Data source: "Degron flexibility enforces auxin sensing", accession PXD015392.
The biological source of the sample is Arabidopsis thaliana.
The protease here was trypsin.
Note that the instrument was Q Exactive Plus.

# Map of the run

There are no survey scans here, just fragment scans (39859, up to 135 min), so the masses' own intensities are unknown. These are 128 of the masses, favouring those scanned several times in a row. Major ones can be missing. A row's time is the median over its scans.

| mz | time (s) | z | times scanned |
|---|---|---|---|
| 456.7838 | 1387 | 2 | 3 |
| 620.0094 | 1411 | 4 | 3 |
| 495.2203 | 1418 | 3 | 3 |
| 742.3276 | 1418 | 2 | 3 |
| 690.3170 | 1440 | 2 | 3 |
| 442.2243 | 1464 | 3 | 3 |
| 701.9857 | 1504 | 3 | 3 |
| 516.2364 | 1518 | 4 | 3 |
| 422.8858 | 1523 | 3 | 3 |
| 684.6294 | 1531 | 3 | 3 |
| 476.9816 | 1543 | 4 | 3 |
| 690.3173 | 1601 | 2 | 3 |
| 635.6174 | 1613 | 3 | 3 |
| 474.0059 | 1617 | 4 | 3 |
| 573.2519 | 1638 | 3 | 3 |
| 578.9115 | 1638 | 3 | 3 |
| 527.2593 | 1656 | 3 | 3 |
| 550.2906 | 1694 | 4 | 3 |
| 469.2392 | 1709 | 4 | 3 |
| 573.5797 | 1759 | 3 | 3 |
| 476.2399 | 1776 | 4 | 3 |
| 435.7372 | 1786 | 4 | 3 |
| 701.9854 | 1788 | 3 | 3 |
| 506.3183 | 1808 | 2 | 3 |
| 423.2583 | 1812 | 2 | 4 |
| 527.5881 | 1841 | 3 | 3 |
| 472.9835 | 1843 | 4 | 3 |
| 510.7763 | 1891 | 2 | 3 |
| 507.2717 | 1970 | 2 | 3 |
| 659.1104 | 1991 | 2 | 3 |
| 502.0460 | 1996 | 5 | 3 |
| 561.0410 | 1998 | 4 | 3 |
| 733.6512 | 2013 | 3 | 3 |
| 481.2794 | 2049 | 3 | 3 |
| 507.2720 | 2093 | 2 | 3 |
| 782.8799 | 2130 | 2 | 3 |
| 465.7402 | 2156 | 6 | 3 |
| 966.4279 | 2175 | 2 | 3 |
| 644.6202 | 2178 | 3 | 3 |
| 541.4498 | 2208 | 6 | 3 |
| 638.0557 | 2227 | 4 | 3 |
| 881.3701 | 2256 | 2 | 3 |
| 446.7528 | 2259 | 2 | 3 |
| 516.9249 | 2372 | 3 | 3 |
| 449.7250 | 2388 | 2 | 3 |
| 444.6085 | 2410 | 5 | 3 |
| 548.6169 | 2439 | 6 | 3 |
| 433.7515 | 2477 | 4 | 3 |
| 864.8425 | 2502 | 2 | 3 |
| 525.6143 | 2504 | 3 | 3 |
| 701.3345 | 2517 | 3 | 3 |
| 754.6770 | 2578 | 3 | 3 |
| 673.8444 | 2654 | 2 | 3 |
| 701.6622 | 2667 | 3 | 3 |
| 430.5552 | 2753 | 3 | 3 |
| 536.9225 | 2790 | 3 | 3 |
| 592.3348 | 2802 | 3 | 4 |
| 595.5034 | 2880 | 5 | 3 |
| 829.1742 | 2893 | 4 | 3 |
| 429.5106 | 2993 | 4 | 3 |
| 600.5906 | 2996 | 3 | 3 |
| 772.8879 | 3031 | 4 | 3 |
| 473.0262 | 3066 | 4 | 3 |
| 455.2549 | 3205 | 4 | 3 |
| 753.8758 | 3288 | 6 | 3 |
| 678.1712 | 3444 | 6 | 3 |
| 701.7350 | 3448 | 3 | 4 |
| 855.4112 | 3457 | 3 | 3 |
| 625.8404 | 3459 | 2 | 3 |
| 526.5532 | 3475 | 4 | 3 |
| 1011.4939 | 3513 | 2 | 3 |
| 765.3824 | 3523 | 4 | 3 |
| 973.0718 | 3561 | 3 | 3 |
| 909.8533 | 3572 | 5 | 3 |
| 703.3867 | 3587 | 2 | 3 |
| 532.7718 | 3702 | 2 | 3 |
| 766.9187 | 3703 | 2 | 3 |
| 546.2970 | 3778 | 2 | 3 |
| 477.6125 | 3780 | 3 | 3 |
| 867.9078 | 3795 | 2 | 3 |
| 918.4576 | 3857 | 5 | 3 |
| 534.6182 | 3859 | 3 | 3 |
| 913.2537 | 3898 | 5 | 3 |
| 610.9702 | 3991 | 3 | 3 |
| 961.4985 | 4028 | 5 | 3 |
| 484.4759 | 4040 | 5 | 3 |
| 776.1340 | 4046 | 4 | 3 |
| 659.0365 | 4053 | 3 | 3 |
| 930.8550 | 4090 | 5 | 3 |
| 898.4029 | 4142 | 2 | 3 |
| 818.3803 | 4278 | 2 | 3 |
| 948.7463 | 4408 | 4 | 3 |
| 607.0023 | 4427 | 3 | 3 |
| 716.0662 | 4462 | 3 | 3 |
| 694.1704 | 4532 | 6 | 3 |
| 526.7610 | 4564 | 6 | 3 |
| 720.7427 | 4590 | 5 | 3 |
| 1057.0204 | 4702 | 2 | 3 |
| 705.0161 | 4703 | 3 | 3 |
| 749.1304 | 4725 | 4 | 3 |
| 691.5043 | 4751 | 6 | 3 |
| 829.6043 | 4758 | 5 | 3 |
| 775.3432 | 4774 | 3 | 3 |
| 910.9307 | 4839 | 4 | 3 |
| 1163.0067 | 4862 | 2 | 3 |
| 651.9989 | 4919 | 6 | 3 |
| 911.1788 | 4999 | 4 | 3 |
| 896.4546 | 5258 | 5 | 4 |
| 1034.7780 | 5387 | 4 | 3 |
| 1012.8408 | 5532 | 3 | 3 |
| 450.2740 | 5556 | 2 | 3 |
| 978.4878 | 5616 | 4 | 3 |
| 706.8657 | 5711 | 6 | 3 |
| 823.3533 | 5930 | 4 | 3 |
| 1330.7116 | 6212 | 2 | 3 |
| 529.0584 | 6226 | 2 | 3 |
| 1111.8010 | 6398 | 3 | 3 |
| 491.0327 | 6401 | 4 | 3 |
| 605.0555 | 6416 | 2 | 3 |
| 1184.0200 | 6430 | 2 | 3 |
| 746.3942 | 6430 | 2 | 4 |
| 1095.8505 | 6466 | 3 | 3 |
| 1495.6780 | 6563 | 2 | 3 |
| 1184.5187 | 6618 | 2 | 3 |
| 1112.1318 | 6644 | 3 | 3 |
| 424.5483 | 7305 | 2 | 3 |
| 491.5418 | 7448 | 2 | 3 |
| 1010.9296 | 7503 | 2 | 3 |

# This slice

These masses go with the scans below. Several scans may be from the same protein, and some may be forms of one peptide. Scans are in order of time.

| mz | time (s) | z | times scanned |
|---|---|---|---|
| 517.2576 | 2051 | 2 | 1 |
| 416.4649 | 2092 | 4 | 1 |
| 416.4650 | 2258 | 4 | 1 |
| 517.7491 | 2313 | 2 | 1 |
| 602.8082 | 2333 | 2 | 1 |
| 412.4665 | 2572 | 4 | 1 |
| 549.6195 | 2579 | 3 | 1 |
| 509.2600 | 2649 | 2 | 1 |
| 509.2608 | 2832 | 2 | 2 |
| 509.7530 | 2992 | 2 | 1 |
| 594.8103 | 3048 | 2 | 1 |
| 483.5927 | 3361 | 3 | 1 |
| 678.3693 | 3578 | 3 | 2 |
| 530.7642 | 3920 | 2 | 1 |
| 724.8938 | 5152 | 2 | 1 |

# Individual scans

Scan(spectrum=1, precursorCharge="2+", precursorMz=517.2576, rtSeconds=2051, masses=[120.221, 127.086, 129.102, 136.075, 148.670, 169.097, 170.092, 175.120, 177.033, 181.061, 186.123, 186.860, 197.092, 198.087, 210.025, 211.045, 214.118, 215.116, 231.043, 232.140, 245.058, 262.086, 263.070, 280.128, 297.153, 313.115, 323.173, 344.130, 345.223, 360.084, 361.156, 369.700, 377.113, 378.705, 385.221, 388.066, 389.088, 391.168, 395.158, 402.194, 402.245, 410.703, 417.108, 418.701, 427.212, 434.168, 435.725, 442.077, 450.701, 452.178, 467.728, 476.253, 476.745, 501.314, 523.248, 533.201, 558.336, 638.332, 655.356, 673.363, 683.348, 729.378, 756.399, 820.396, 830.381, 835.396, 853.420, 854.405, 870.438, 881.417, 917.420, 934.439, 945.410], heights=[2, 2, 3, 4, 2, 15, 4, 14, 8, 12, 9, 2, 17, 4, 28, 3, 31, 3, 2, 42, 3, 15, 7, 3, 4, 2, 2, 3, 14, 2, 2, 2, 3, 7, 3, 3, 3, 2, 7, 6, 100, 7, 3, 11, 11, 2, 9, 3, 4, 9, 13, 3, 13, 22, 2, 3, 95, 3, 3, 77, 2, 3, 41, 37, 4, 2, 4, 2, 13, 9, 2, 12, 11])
Peak assignments: 175.120 (y1+), 186.123 (a2+), 197.092 (b2-NH3+), 214.118 (b2+), 215.116 (y2-NH3+), 232.140 (y2+), 262.086 (int. NM[+15.9949]), 263.070 (int. M[+15.9949]D), 297.153 (b3-CH4SO+), 344.130 (b3-NH3+), 345.223 (y3+), 361.156 (b3+), 377.113 (int. NM[+15.9949]D), 378.705 (y8-CH4SO++), 385.221 (y4-NH3+), 402.245 (y4+), 410.703 (y8++), 435.725 (y9-CH4SO++), 467.728 (y9++), 501.314 (y5+), 533.201 (b5+), 558.336 (y6+), 655.356 (y7-H2O+), 673.363 (y7+), 756.399 (y8-CH4SO+), 820.396 (y8+), 870.438 (y9-CH4SO+), 917.420 (y9-NH3+), 934.439 (y9+)
Interpretation: VNM[+15.9949]DGVGIGR
Confidence: 99%

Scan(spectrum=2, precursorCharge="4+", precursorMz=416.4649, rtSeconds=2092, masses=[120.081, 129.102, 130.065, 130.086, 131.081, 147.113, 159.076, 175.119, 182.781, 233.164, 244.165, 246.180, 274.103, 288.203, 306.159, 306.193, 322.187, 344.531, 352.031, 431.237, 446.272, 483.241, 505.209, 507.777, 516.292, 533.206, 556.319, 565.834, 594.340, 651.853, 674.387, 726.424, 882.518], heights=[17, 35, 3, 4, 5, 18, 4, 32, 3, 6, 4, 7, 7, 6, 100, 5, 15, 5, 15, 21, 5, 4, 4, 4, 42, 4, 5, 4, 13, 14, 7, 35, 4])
Peak assignments: 175.119 (y1+), 306.159 (y2+), 344.531 (y9+++), 431.237 (y7++), 505.209 (a5+), 507.777 (y9-NH3++), 516.292 (y9++), 533.206 (b5+), 565.834 (y10++), 594.340 (y11++), 651.853 (y12++)
Interpretation: VNM[+15.9949]DGVGIGRKVDMR
Confidence: 99%

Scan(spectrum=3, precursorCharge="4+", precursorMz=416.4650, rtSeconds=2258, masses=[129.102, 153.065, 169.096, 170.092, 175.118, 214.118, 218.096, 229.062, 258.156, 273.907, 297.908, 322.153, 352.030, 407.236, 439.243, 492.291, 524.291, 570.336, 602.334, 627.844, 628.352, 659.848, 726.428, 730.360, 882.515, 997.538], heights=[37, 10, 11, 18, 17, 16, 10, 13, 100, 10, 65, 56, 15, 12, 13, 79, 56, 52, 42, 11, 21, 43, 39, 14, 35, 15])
Peak assignments: 153.065 (y2-NH3++), 175.118 (y1+), 214.118 (b2+), 258.156 (y2-CH4SO+), 322.153 (y2+), 407.236 (y7-CH4SO++), 439.243 (y7++), 492.291 (y9-CH4SO++), 524.291 (y9++), 570.336 (y11-CH4SO++), 602.334 (y11++), 627.844 (y12-CH4SO++), 659.848 (y12++)
Interpretation: VNMDGVGIGRKVDM[+15.9949]R
Confidence: 99%

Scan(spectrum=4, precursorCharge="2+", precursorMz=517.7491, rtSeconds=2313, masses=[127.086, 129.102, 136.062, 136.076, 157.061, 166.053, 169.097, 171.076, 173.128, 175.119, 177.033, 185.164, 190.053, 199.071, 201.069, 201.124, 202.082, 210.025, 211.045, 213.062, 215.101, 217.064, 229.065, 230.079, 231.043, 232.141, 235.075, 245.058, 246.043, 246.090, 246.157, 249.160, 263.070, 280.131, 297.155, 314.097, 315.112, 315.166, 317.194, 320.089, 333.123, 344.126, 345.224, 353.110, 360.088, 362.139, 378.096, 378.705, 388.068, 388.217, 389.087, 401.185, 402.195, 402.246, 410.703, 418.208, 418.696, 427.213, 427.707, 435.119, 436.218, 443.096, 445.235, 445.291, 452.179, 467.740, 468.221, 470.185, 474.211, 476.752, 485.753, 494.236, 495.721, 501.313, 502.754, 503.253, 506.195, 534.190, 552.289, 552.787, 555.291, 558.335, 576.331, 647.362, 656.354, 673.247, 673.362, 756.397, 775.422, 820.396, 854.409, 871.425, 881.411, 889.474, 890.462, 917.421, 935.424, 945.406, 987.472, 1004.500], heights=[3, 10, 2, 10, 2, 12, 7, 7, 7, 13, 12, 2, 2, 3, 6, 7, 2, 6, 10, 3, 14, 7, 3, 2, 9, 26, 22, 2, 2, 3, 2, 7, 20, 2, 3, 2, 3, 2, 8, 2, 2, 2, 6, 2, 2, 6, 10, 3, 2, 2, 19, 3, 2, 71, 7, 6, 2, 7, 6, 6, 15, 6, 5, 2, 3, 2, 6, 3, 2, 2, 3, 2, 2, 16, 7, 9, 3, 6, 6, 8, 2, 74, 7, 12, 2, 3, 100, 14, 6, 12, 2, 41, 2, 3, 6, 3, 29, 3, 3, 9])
Against scan 1, this peptide measures about 0.98 Da heavier. The peaks in common include that scan's y2+, y3+, y4+, y5+, y6+, y7+, y8+ and y8++. Moved by the same mass, divided by the ion's charge: that scan's b2+ to 215.101, b3+ to 362.139, b5+ to 534.190, y9+ to 935.424, y9++ to 468.221.
Peak assignments: 175.119 (y1+), 215.101 (b2+), 232.141 (y2+), 235.075 (int. N[+0.9840]M[+15.9949]-CO), 263.070 (int. N[+0.9840]M[+15.9949]), 320.089 (int. M[+15.9949]DG), 344.126 (b3-H2O+), 345.224 (y3+), 362.139 (b3+), 378.096 (int. N[+0.9840]M[+15.9949]D), 378.705 (y8-CH4SO++), 402.246 (y4+), 410.703 (y8++), 435.119 (int. N[+0.9840]M[+15.9949]DG), 436.218 (y9-CH4SO++), 468.221 (y9++), 470.185 (b5-CH4SO+), 485.753 (parent-CH4SO++), 501.313 (y5+), 534.190 (b5+), 558.335 (y6+), 673.247 (b7-NH3+), 673.362 (y7+), 756.397 (y8-CH4SO+), 820.396 (y8+), 871.425 (y9-CH4SO+), 917.421 (y9-H2O+), 935.424 (y9+)
Interpretation: VN[+0.9840]M[+15.9949]DGVGIGR
Confidence: 99%

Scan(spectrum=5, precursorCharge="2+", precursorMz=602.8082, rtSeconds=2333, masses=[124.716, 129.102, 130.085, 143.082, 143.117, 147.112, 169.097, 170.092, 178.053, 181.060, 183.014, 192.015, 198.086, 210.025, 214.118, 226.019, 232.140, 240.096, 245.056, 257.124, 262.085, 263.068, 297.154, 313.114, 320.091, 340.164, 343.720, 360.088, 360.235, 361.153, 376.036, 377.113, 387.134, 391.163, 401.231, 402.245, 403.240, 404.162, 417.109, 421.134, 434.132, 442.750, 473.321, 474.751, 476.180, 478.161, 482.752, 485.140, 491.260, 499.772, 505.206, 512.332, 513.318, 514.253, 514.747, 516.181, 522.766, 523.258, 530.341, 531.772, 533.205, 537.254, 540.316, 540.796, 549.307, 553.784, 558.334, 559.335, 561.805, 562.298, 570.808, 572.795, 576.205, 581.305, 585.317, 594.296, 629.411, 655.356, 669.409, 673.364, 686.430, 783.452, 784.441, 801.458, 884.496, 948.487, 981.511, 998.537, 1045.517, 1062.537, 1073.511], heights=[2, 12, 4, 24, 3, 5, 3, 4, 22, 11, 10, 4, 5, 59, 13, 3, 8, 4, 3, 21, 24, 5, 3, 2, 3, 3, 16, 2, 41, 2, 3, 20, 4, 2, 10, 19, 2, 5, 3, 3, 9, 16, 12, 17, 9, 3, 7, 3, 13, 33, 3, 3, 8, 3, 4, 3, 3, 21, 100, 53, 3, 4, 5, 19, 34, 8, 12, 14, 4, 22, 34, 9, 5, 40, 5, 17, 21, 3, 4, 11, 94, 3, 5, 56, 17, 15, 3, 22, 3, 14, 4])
Peak assignments: 129.102 (y1-H2O+), 130.085 (y1-NH3+), 143.082 (b1+), 147.112 (y1+), 214.118 (int. GVG), 240.096 (b2-NH3+), 257.124 (b2+), 262.085 (int. NM[+15.9949]), 263.068 (int. M[+15.9949]D), 320.091 (int. M[+15.9949]DG), 340.164 (b3-CH4SO+), 343.720 (y7++), 360.235 (y3+), 377.113 (int. NM[+15.9949]D), 387.134 (b3-NH3+), 401.231 (y8++), 404.162 (b3+), 434.132 (int. NM[+15.9949]DG), 442.750 (y9-CH4SO++), 473.321 (y4+), 474.751 (y9++), 499.772 (y10-CH4SO++), 513.318 (y5-NH3+), 522.766 (y10-H2O++), 523.258 (y10-NH3++), 530.341 (y5+), 531.772 (y10++), 570.808 (parent-CH4SO++), 576.205 (b5+), 594.296 (parent-NH3++), 629.411 (y6+), 669.409 (y7-NH3+), 686.430 (y7+), 783.452 (y8-H2O+), 784.441 (y8-NH3+), 801.458 (y8+), 884.496 (y9-CH4SO+), 948.487 (y9+), 998.537 (y10-CH4SO+), 1045.517 (y10-NH3+), 1062.537 (y10+)
Interpretation: [+43.0058]-VNM[+15.9949]DGVGIGRK
Confidence: 85%

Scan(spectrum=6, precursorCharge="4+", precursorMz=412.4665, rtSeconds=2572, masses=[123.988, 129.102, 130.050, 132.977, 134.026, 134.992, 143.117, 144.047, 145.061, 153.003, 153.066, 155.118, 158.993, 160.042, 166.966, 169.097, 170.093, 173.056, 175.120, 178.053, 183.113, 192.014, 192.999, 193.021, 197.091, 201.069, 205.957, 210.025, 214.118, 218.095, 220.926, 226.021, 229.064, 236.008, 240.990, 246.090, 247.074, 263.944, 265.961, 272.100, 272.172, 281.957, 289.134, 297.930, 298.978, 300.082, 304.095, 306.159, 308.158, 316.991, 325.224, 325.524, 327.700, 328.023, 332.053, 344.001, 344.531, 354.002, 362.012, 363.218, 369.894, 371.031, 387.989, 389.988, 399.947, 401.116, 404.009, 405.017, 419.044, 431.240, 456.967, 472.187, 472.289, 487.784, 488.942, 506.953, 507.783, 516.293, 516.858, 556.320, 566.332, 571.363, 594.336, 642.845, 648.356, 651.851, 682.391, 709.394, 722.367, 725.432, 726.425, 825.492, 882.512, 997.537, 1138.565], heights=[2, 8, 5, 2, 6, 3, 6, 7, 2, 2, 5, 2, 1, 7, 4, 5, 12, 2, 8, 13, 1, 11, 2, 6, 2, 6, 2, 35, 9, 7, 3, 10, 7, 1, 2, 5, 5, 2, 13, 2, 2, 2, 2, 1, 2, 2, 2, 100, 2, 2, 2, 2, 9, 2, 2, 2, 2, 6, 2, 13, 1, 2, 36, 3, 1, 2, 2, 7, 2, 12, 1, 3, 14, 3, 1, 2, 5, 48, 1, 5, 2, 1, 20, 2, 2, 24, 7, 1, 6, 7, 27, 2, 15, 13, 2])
Compared with scan 2, the neutral mass is about 15.99 Da lighter. The peaks in common include scan 2's y1+, y2+, y7++, y9++, y9+++, y11++ and y12++.
Peak assignments: 175.120 (y1+), 197.091 (b2-NH3+), 214.118 (b2+), 289.134 (y2-NH3+), 304.095 (int. MDG), 306.159 (y2+), 325.524 (y8+++), 344.531 (y9+++), 431.240 (y7++), 487.784 (y8++), 507.783 (y9-NH3++), 516.293 (y9++), 594.336 (y11++), 642.845 (y12-H2O++), 648.356 (y5+), 651.851 (y12++)
Interpretation: VNMDGVGIGRKVDMR
Confidence: 99%

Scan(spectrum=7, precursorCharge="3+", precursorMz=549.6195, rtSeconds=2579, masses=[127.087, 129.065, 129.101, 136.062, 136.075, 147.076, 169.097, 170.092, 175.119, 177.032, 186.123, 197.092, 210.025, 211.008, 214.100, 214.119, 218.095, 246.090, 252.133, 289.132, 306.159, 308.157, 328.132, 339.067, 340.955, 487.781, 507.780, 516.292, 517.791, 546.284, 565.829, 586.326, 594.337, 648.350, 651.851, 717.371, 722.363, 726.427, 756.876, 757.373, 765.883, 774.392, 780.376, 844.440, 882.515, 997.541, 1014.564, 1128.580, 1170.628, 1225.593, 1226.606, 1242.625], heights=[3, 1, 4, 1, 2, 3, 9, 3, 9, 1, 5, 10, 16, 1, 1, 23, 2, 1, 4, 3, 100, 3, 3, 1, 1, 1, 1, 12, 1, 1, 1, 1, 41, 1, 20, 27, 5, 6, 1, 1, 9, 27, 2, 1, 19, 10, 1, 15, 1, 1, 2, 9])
The same neutral mass as scan 6, at another charge and at about the same time. Recurring here: scan 6's b2+, y1+, y2+, y5+, y8++, y9++, y11++ and y12++.
Peak assignments: 175.119 (y1+), 186.123 (a2+), 197.092 (b2-NH3+), 214.119 (b2+), 218.095 (int. NM-CO), 246.090 (int. NM), 289.132 (y2-NH3+), 306.159 (y2+), 328.132 (b3-NH3+), 487.781 (y8++), 507.780 (y9-NH3++), 516.292 (y9++), 565.829 (y10++), 594.337 (y11++), 648.350 (y5+), 651.851 (y12++), 717.371 (y13++), 765.883 (y14-NH3++), 774.392 (y14++), 844.440 (y7-NH3+)
Interpretation: VNMDGVGIGRKVDMR
Confidence: 99%

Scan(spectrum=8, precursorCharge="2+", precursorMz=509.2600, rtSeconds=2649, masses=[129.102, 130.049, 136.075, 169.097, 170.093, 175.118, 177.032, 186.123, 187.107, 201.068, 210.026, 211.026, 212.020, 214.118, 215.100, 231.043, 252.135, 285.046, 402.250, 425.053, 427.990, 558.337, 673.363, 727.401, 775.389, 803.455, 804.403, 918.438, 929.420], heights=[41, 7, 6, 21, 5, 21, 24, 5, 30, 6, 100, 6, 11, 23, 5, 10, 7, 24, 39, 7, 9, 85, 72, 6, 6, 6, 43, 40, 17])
Against scan 1, the neutral mass is about 16.00 Da lighter. Recurring here: scan 1's b2+, y1+, y4+, y6+ and y7+. Shifted by that mass: scan 1's y8+ to 804.403, y9+ to 918.438.
Peak assignments: 175.118 (y1+), 186.123 (a2+), 214.118 (b2+), 402.250 (y4+), 558.337 (y6+), 673.363 (y7+), 804.403 (y8+), 918.438 (y9+)
Interpretation: VNMDGVGIGR
Confidence: 99%

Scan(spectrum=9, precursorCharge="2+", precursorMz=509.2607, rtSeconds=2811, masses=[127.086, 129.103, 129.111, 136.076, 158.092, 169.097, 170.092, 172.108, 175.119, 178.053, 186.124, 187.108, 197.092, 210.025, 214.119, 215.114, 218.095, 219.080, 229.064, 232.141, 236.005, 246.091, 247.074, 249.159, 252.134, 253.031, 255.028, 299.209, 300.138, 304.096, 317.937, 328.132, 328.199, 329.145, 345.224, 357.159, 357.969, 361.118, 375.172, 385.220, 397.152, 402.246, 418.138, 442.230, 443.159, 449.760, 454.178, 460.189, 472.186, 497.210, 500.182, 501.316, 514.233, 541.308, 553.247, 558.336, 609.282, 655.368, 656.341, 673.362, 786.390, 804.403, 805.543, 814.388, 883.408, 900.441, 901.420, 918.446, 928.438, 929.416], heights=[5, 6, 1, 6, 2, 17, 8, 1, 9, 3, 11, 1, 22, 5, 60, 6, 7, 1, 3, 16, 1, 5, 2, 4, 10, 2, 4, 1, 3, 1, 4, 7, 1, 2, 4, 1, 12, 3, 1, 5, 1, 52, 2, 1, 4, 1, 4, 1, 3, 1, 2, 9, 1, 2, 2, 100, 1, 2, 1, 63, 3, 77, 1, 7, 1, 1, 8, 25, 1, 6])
The same precursor as scan 8, but 3 min later. Recurring here: scan 8's b2+, y1+, y4+, y6+, y7+, y8+ and y9+.
Peak assignments: 158.092 (y1-NH3+), 175.119 (y1+), 186.124 (a2+), 197.092 (b2-NH3+), 214.119 (b2+), 215.114 (y2-NH3+), 218.095 (int. NM-CO), 219.080 (int. MD-CO), 232.141 (y2+), 246.091 (int. NM), 247.074 (int. MD), 304.096 (int. MDG), 328.132 (b3-NH3+), 328.199 (y3-NH3+), 329.145 (int. DGVG), 345.224 (y3+), 361.118 (int. NMD), 385.220 (y4-NH3+), 402.246 (y4+), 418.138 (int. NMDG), 443.159 (b4-NH3+), 460.189 (b4+), 500.182 (b5-NH3+), 501.316 (y5+), 541.308 (y6-NH3+), 558.336 (y6+), 656.341 (y7-NH3+), 673.362 (y7+), 804.403 (y8+), 900.441 (y9-H2O+), 901.420 (y9-NH3+), 918.446 (y9+)
Interpretation: VNMDGVGIGR
Confidence: 99%

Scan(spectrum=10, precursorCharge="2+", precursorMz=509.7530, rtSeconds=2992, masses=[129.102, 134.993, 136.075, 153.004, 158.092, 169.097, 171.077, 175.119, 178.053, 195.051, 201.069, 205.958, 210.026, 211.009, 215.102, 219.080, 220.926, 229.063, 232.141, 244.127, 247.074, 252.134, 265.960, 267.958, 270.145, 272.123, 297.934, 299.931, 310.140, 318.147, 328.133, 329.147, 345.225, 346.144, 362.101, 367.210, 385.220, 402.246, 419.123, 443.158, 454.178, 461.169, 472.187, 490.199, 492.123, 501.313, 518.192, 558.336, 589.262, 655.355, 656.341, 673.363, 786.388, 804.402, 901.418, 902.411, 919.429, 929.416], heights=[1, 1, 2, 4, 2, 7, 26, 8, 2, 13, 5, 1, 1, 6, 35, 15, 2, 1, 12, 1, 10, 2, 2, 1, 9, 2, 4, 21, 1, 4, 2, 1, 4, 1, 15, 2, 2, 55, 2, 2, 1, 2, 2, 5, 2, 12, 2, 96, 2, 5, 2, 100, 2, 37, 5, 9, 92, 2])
Relative to scan 9, the neutral mass is about 0.98 Da heavier. The peaks in common include that scan's y1+, y2+, y3+, y4+, y5+, y6+, y7+ and y8+. Shifted by that mass: that scan's b2+ to 215.102, b4+ to 461.169, y9+ to 919.429.
Peak assignments: 158.092 (y1-NH3+), 175.119 (y1+), 215.102 (b2+), 219.080 (int. N[+0.9840]M-CO), 232.141 (y2+), 247.074 (int. N[+0.9840]M), 272.123 (int. DGV), 318.147 (a3+), 328.133 (b3-H2O+), 329.147 (int. DGVG), 345.225 (y3+), 346.144 (b3+), 362.101 (int. N[+0.9840]MD), 385.220 (y4-NH3+), 402.246 (y4+), 419.123 (int. N[+0.9840]MDG), 443.158 (b4-H2O+), 461.169 (b4+), 490.199 (a5+), 501.313 (y5+), 518.192 (b5+), 558.336 (y6+), 655.355 (y7-H2O+), 656.341 (y7-NH3+), 673.363 (y7+), 786.388 (y8-H2O+), 804.402 (y8+), 901.418 (y9-H2O+), 902.411 (y9-NH3+), 919.429 (y9+)
Interpretation: VN[+0.9840]MDGVGIGR
Confidence: 99%

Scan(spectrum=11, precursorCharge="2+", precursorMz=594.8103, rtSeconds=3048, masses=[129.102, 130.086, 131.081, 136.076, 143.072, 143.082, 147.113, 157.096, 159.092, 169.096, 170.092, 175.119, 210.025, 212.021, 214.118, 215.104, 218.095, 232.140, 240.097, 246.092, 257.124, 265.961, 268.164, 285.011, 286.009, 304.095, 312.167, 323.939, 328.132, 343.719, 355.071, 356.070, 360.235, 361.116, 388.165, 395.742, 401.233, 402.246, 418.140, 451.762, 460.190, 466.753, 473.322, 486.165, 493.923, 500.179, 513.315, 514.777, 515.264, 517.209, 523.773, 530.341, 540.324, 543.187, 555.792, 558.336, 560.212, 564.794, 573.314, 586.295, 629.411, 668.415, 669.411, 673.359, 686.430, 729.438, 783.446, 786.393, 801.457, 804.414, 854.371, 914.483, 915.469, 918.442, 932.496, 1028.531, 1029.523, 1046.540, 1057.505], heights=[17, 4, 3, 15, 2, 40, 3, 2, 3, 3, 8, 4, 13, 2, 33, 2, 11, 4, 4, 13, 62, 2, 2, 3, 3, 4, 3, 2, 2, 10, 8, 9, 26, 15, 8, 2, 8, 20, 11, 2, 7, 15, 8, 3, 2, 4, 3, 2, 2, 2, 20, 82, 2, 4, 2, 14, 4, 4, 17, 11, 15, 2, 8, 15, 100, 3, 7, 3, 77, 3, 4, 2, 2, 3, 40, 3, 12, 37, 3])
Peak assignments: 129.102 (y1-H2O+), 130.086 (y1-NH3+), 143.082 (b1+), 147.113 (y1+), 157.096 (int. GV), 214.118 (int. GVG), 218.095 (int. NM-CO), 240.097 (b2-NH3+), 246.092 (int. NM), 257.124 (b2+), 304.095 (int. MDG), 343.719 (y7++), 360.235 (y3+), 361.116 (int. NMD), 388.165 (b3+), 401.233 (y8++), 418.140 (int. NMDG), 466.753 (y9++), 473.322 (y4+), 486.165 (b4-NH3+), 513.315 (y5-NH3+), 515.264 (y10-NH3++), 523.773 (y10++), 530.341 (y5+), 543.187 (b5-NH3+), 560.212 (b5+), 586.295 (parent-NH3++), 629.411 (y6+), 669.411 (y7-NH3+), 686.430 (y7+), 783.446 (y8-H2O+), 801.457 (y8+), 914.483 (y9-H2O+), 915.469 (y9-NH3+), 932.496 (y9+), 1028.531 (y10-H2O+), 1029.523 (y10-NH3+), 1046.540 (y10+)
Interpretation: [+43.0058]-VNMDGVGIGRK
Confidence: 35%

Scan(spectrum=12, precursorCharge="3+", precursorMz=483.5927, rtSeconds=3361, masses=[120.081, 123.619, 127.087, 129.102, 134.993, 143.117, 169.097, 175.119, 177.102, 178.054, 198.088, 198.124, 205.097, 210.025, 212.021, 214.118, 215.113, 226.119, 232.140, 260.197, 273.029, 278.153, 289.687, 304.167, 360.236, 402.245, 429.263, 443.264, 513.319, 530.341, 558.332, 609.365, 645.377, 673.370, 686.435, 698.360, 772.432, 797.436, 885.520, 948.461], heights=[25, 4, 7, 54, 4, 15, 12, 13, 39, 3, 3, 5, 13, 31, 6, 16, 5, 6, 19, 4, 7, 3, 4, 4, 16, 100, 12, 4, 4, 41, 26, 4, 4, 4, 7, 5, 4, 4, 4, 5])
Against scan 9, the neutral mass is about 431.25 Da heavier. Recurring here: that scan's y1+, y2+, y4+ and y6+. Shifted by that mass: scan 9's b2+ to 645.377 (b6+ here).
Peak assignments: 120.081 (immonium F), 175.119 (y1+), 177.102 (a2+), 205.097 (b2+), 214.118 (int. VN), 215.113 (y2-NH3+), 232.140 (y2+), 304.167 (b3+), 402.245 (y4+), 513.319 (b5-H2O+), 558.332 (y6+), 645.377 (b6+), 948.461 (b9+)
Interpretation: GFVKVNMDGVGIGR
Confidence: 99%

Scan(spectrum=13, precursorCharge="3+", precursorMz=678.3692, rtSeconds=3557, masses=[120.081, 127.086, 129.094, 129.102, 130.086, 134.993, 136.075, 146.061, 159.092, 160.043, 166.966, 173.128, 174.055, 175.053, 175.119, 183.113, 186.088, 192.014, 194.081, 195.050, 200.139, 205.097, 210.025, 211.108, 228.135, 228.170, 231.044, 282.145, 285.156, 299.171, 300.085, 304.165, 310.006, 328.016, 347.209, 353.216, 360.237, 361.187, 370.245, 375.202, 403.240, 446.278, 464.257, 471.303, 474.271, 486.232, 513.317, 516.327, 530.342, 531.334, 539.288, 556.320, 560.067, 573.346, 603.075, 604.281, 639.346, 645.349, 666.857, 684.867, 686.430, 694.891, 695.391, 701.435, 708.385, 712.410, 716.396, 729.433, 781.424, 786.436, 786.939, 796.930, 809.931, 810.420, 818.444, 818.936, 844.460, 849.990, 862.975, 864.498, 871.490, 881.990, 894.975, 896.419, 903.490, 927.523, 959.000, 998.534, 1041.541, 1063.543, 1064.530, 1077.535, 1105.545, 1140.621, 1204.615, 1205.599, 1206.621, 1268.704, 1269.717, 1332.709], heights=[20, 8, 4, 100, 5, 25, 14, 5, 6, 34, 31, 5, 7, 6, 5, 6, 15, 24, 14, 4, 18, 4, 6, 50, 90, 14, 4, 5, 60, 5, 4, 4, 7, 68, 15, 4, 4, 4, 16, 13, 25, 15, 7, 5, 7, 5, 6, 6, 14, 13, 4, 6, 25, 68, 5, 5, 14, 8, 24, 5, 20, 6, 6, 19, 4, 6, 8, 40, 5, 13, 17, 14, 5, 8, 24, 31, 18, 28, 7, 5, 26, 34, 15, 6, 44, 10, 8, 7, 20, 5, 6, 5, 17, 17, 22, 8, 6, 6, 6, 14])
Peak assignments: no assignments
Interpretation: unidentified

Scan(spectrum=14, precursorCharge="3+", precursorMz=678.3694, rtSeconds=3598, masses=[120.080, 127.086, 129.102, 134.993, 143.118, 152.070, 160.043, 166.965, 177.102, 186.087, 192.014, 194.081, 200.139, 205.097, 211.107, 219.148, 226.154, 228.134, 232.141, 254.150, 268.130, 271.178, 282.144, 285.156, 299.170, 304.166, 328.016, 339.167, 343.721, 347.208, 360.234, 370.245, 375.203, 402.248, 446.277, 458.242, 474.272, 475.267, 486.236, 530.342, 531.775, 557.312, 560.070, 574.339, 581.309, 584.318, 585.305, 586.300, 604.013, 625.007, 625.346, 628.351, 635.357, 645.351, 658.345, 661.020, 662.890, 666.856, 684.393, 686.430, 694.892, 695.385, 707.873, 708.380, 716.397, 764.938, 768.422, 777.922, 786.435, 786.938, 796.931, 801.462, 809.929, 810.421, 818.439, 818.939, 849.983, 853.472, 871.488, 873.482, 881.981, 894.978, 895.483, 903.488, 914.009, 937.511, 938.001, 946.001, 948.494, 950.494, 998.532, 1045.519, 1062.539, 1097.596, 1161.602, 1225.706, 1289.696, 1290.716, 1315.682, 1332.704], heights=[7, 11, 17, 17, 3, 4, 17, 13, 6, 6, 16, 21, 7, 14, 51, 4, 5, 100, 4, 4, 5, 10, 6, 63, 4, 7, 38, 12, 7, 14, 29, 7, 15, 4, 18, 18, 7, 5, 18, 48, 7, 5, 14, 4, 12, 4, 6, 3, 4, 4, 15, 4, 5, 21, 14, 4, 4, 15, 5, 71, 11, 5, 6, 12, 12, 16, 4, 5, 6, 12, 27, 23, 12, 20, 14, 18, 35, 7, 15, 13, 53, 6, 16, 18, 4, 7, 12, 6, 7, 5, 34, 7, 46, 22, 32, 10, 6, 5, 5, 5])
Compared with scan 5, the neutral mass is about 828.48 Da heavier. Shared peaks include that scan's y3+, y5+, y7+, y7++, y8+, y9+, y10+ and y10++.
Peak assignments: 120.080 (immonium F), 129.102 (y1-H2O+), 177.102 (int. GF-CO), 186.087 (int. QG), 200.139 (a2+), 205.097 (int. GF), 211.107 (b2-NH3+), 228.134 (b2+), 268.130 (b3-NH3+), 271.178 (int. VK[+43.0058]), 285.156 (b3+), 299.170 (int. QGL), 304.166 (int. GFV), 343.721 (y7++), 360.234 (y3+), 370.245 (int. VK[+43.0058]V), 375.203 (int. GLGF), 475.267 (int. GFVK[+43.0058]), 530.342 (y5+), 531.775 (y10++), 581.309 (y11++), 584.318 (b6-H2O+), 585.305 (b6-NH3+), 645.351 (y18+++), 658.345 (y12-NH3++), 666.856 (y12++), 684.393 (y13-CH4SO++), 686.430 (y7+), 707.873 (y13-NH3++), 716.397 (y13++), 786.435 (y15-CH4SO++), 801.462 (y8+), 809.929 (y15-NH3++), 818.439 (y15++), 818.939 (y15++ iso1), 871.488 (y17-CH4SO++), 894.978 (y17-NH3++), 903.488 (y17++), 948.494 (y9+), 998.532 (y10-CH4SO+), 1045.519 (y10-NH3+), 1062.539 (y10+), 1161.602 (y11+), 1315.682 (y12-NH3+), 1332.704 (y12+)
Interpretation: VQGLGFVK[+43.0058]VNM[+15.9949]DGVGIGRK
Confidence: 90%

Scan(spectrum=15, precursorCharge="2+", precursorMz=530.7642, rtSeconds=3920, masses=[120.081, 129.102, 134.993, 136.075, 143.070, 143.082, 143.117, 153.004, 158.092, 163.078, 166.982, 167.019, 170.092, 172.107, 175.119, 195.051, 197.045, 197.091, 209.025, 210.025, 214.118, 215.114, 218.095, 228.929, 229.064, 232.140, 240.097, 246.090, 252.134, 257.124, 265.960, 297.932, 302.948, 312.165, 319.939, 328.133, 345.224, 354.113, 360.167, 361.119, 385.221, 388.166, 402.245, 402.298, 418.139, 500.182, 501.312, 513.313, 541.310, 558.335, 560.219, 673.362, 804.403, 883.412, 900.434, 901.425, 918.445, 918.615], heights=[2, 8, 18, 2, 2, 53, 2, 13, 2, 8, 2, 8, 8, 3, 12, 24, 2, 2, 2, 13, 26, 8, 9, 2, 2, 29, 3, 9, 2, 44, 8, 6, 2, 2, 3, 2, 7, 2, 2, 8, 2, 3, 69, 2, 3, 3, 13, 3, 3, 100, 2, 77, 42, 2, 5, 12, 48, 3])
Relative to scan 9, the neutral mass is about 43.01 Da heavier. The peaks in common include scan 9's y2+, y3+, y4+, y5+, y6+, y7+, y8+ and y9+. Moved by the same mass: that scan's b2+ to 257.124.
Peak assignments: 143.082 (b1+), 158.092 (y1-NH3+), 175.119 (y1+), 214.118 (int. GVG), 215.114 (y2-NH3+), 218.095 (int. NM-CO), 232.140 (y2+), 240.097 (b2-NH3+), 246.090 (int. NM), 257.124 (b2+), 345.224 (y3+), 360.167 (a3+), 361.119 (int. NMD), 385.221 (y4-NH3+), 388.166 (b3+), 402.245 (y4+), 418.139 (int. NMDG), 501.312 (y5+), 541.310 (y6-NH3+), 558.335 (y6+), 560.219 (b5+), 673.362 (y7+), 804.403 (y8+), 900.434 (y9-H2O+), 901.425 (y9-NH3+), 918.445 (y9+)
Interpretation: [+43.0058]-VNMDGVGIGR
Confidence: 85%

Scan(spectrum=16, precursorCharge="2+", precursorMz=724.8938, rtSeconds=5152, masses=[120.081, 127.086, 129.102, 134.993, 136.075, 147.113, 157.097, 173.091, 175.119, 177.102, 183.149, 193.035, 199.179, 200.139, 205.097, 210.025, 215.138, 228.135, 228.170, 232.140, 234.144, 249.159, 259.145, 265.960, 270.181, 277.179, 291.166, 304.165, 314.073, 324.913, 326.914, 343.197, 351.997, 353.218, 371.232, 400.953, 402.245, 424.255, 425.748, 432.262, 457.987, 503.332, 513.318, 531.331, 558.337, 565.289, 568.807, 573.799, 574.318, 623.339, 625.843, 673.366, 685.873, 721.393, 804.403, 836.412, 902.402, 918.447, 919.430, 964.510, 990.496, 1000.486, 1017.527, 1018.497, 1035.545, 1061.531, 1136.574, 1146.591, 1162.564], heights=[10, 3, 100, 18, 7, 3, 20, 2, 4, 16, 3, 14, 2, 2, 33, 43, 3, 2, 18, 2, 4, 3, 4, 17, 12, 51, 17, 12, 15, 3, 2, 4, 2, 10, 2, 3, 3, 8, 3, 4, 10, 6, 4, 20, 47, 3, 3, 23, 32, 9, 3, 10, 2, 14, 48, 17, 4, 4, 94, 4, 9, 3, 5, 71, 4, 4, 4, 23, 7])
The same neutral mass as scan 12, at another charge, but 30 min later. Recurring here: scan 12's b2+, b3+, y1+, y2+, y4+ and y6+.
Peak assignments: 120.081 (immonium F), 175.119 (y1+), 177.102 (a2+), 205.097 (b2+), 228.135 (int. GIG), 232.140 (y2+), 270.181 (int. VGI), 304.165 (b3+), 402.245 (y4+), 432.262 (b4+), 503.332 (a5+), 513.318 (b5-H2O+), 531.331 (b5+), 558.337 (y6+), 673.366 (y7+), 804.403 (y8+), 918.447 (y9+), 1000.486 (y10-NH3+), 1017.527 (y10+)
Interpretation: GFVKVNMDGVGIGR
Confidence: 90%

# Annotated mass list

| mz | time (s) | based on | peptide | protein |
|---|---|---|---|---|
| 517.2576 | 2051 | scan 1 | VNM[+15.9949]DGVGIGR | IAA12 |
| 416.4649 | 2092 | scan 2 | VNM[+15.9949]DGVGIGRKVDMR | IAA12 |
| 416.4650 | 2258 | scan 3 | VNMDGVGIGRKVDM[+15.9949]R | IAA12 |
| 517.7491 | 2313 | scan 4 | VN[+0.9840]M[+15.9949]DGVGIGR | IAA12 |
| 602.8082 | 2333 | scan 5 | [+43.0058]-VNM[+15.9949]DGVGIGRK | IAA12 |
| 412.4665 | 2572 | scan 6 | VNMDGVGIGRKVDMR | IAA12 |
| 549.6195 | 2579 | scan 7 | VNMDGVGIGRKVDMR | IAA12 |
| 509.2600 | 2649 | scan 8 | VNMDGVGIGR | IAA12 |
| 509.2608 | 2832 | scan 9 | VNMDGVGIGR | IAA12 |
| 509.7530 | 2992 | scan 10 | VN[+0.9840]MDGVGIGR | IAA12 |
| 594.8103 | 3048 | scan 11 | [+43.0058]-VNMDGVGIGRK (only a guess) | IAA12, if the peptide is right |
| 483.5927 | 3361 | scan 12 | GFVKVNMDGVGIGR | IAA12 |
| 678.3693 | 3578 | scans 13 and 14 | VQGLGFVK[+43.0058]VNM[+15.9949]DGVGIGRK | IAA12 |
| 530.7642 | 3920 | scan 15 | [+43.0058]-VNMDGVGIGR | IAA12 |
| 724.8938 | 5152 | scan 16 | GFVKVNMDGVGIGR | IAA12 |

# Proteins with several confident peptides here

- Scans 1, 2, 3, 4, 5, 6, 7, 8, 9, 10, 12, 14, 15 and 16: 5 peptides of Auxin-responsive protein IAA12 (IAA12, Q38830). These scans cover residues 121-143 of its 239 residues. Scan 11 may belong here too.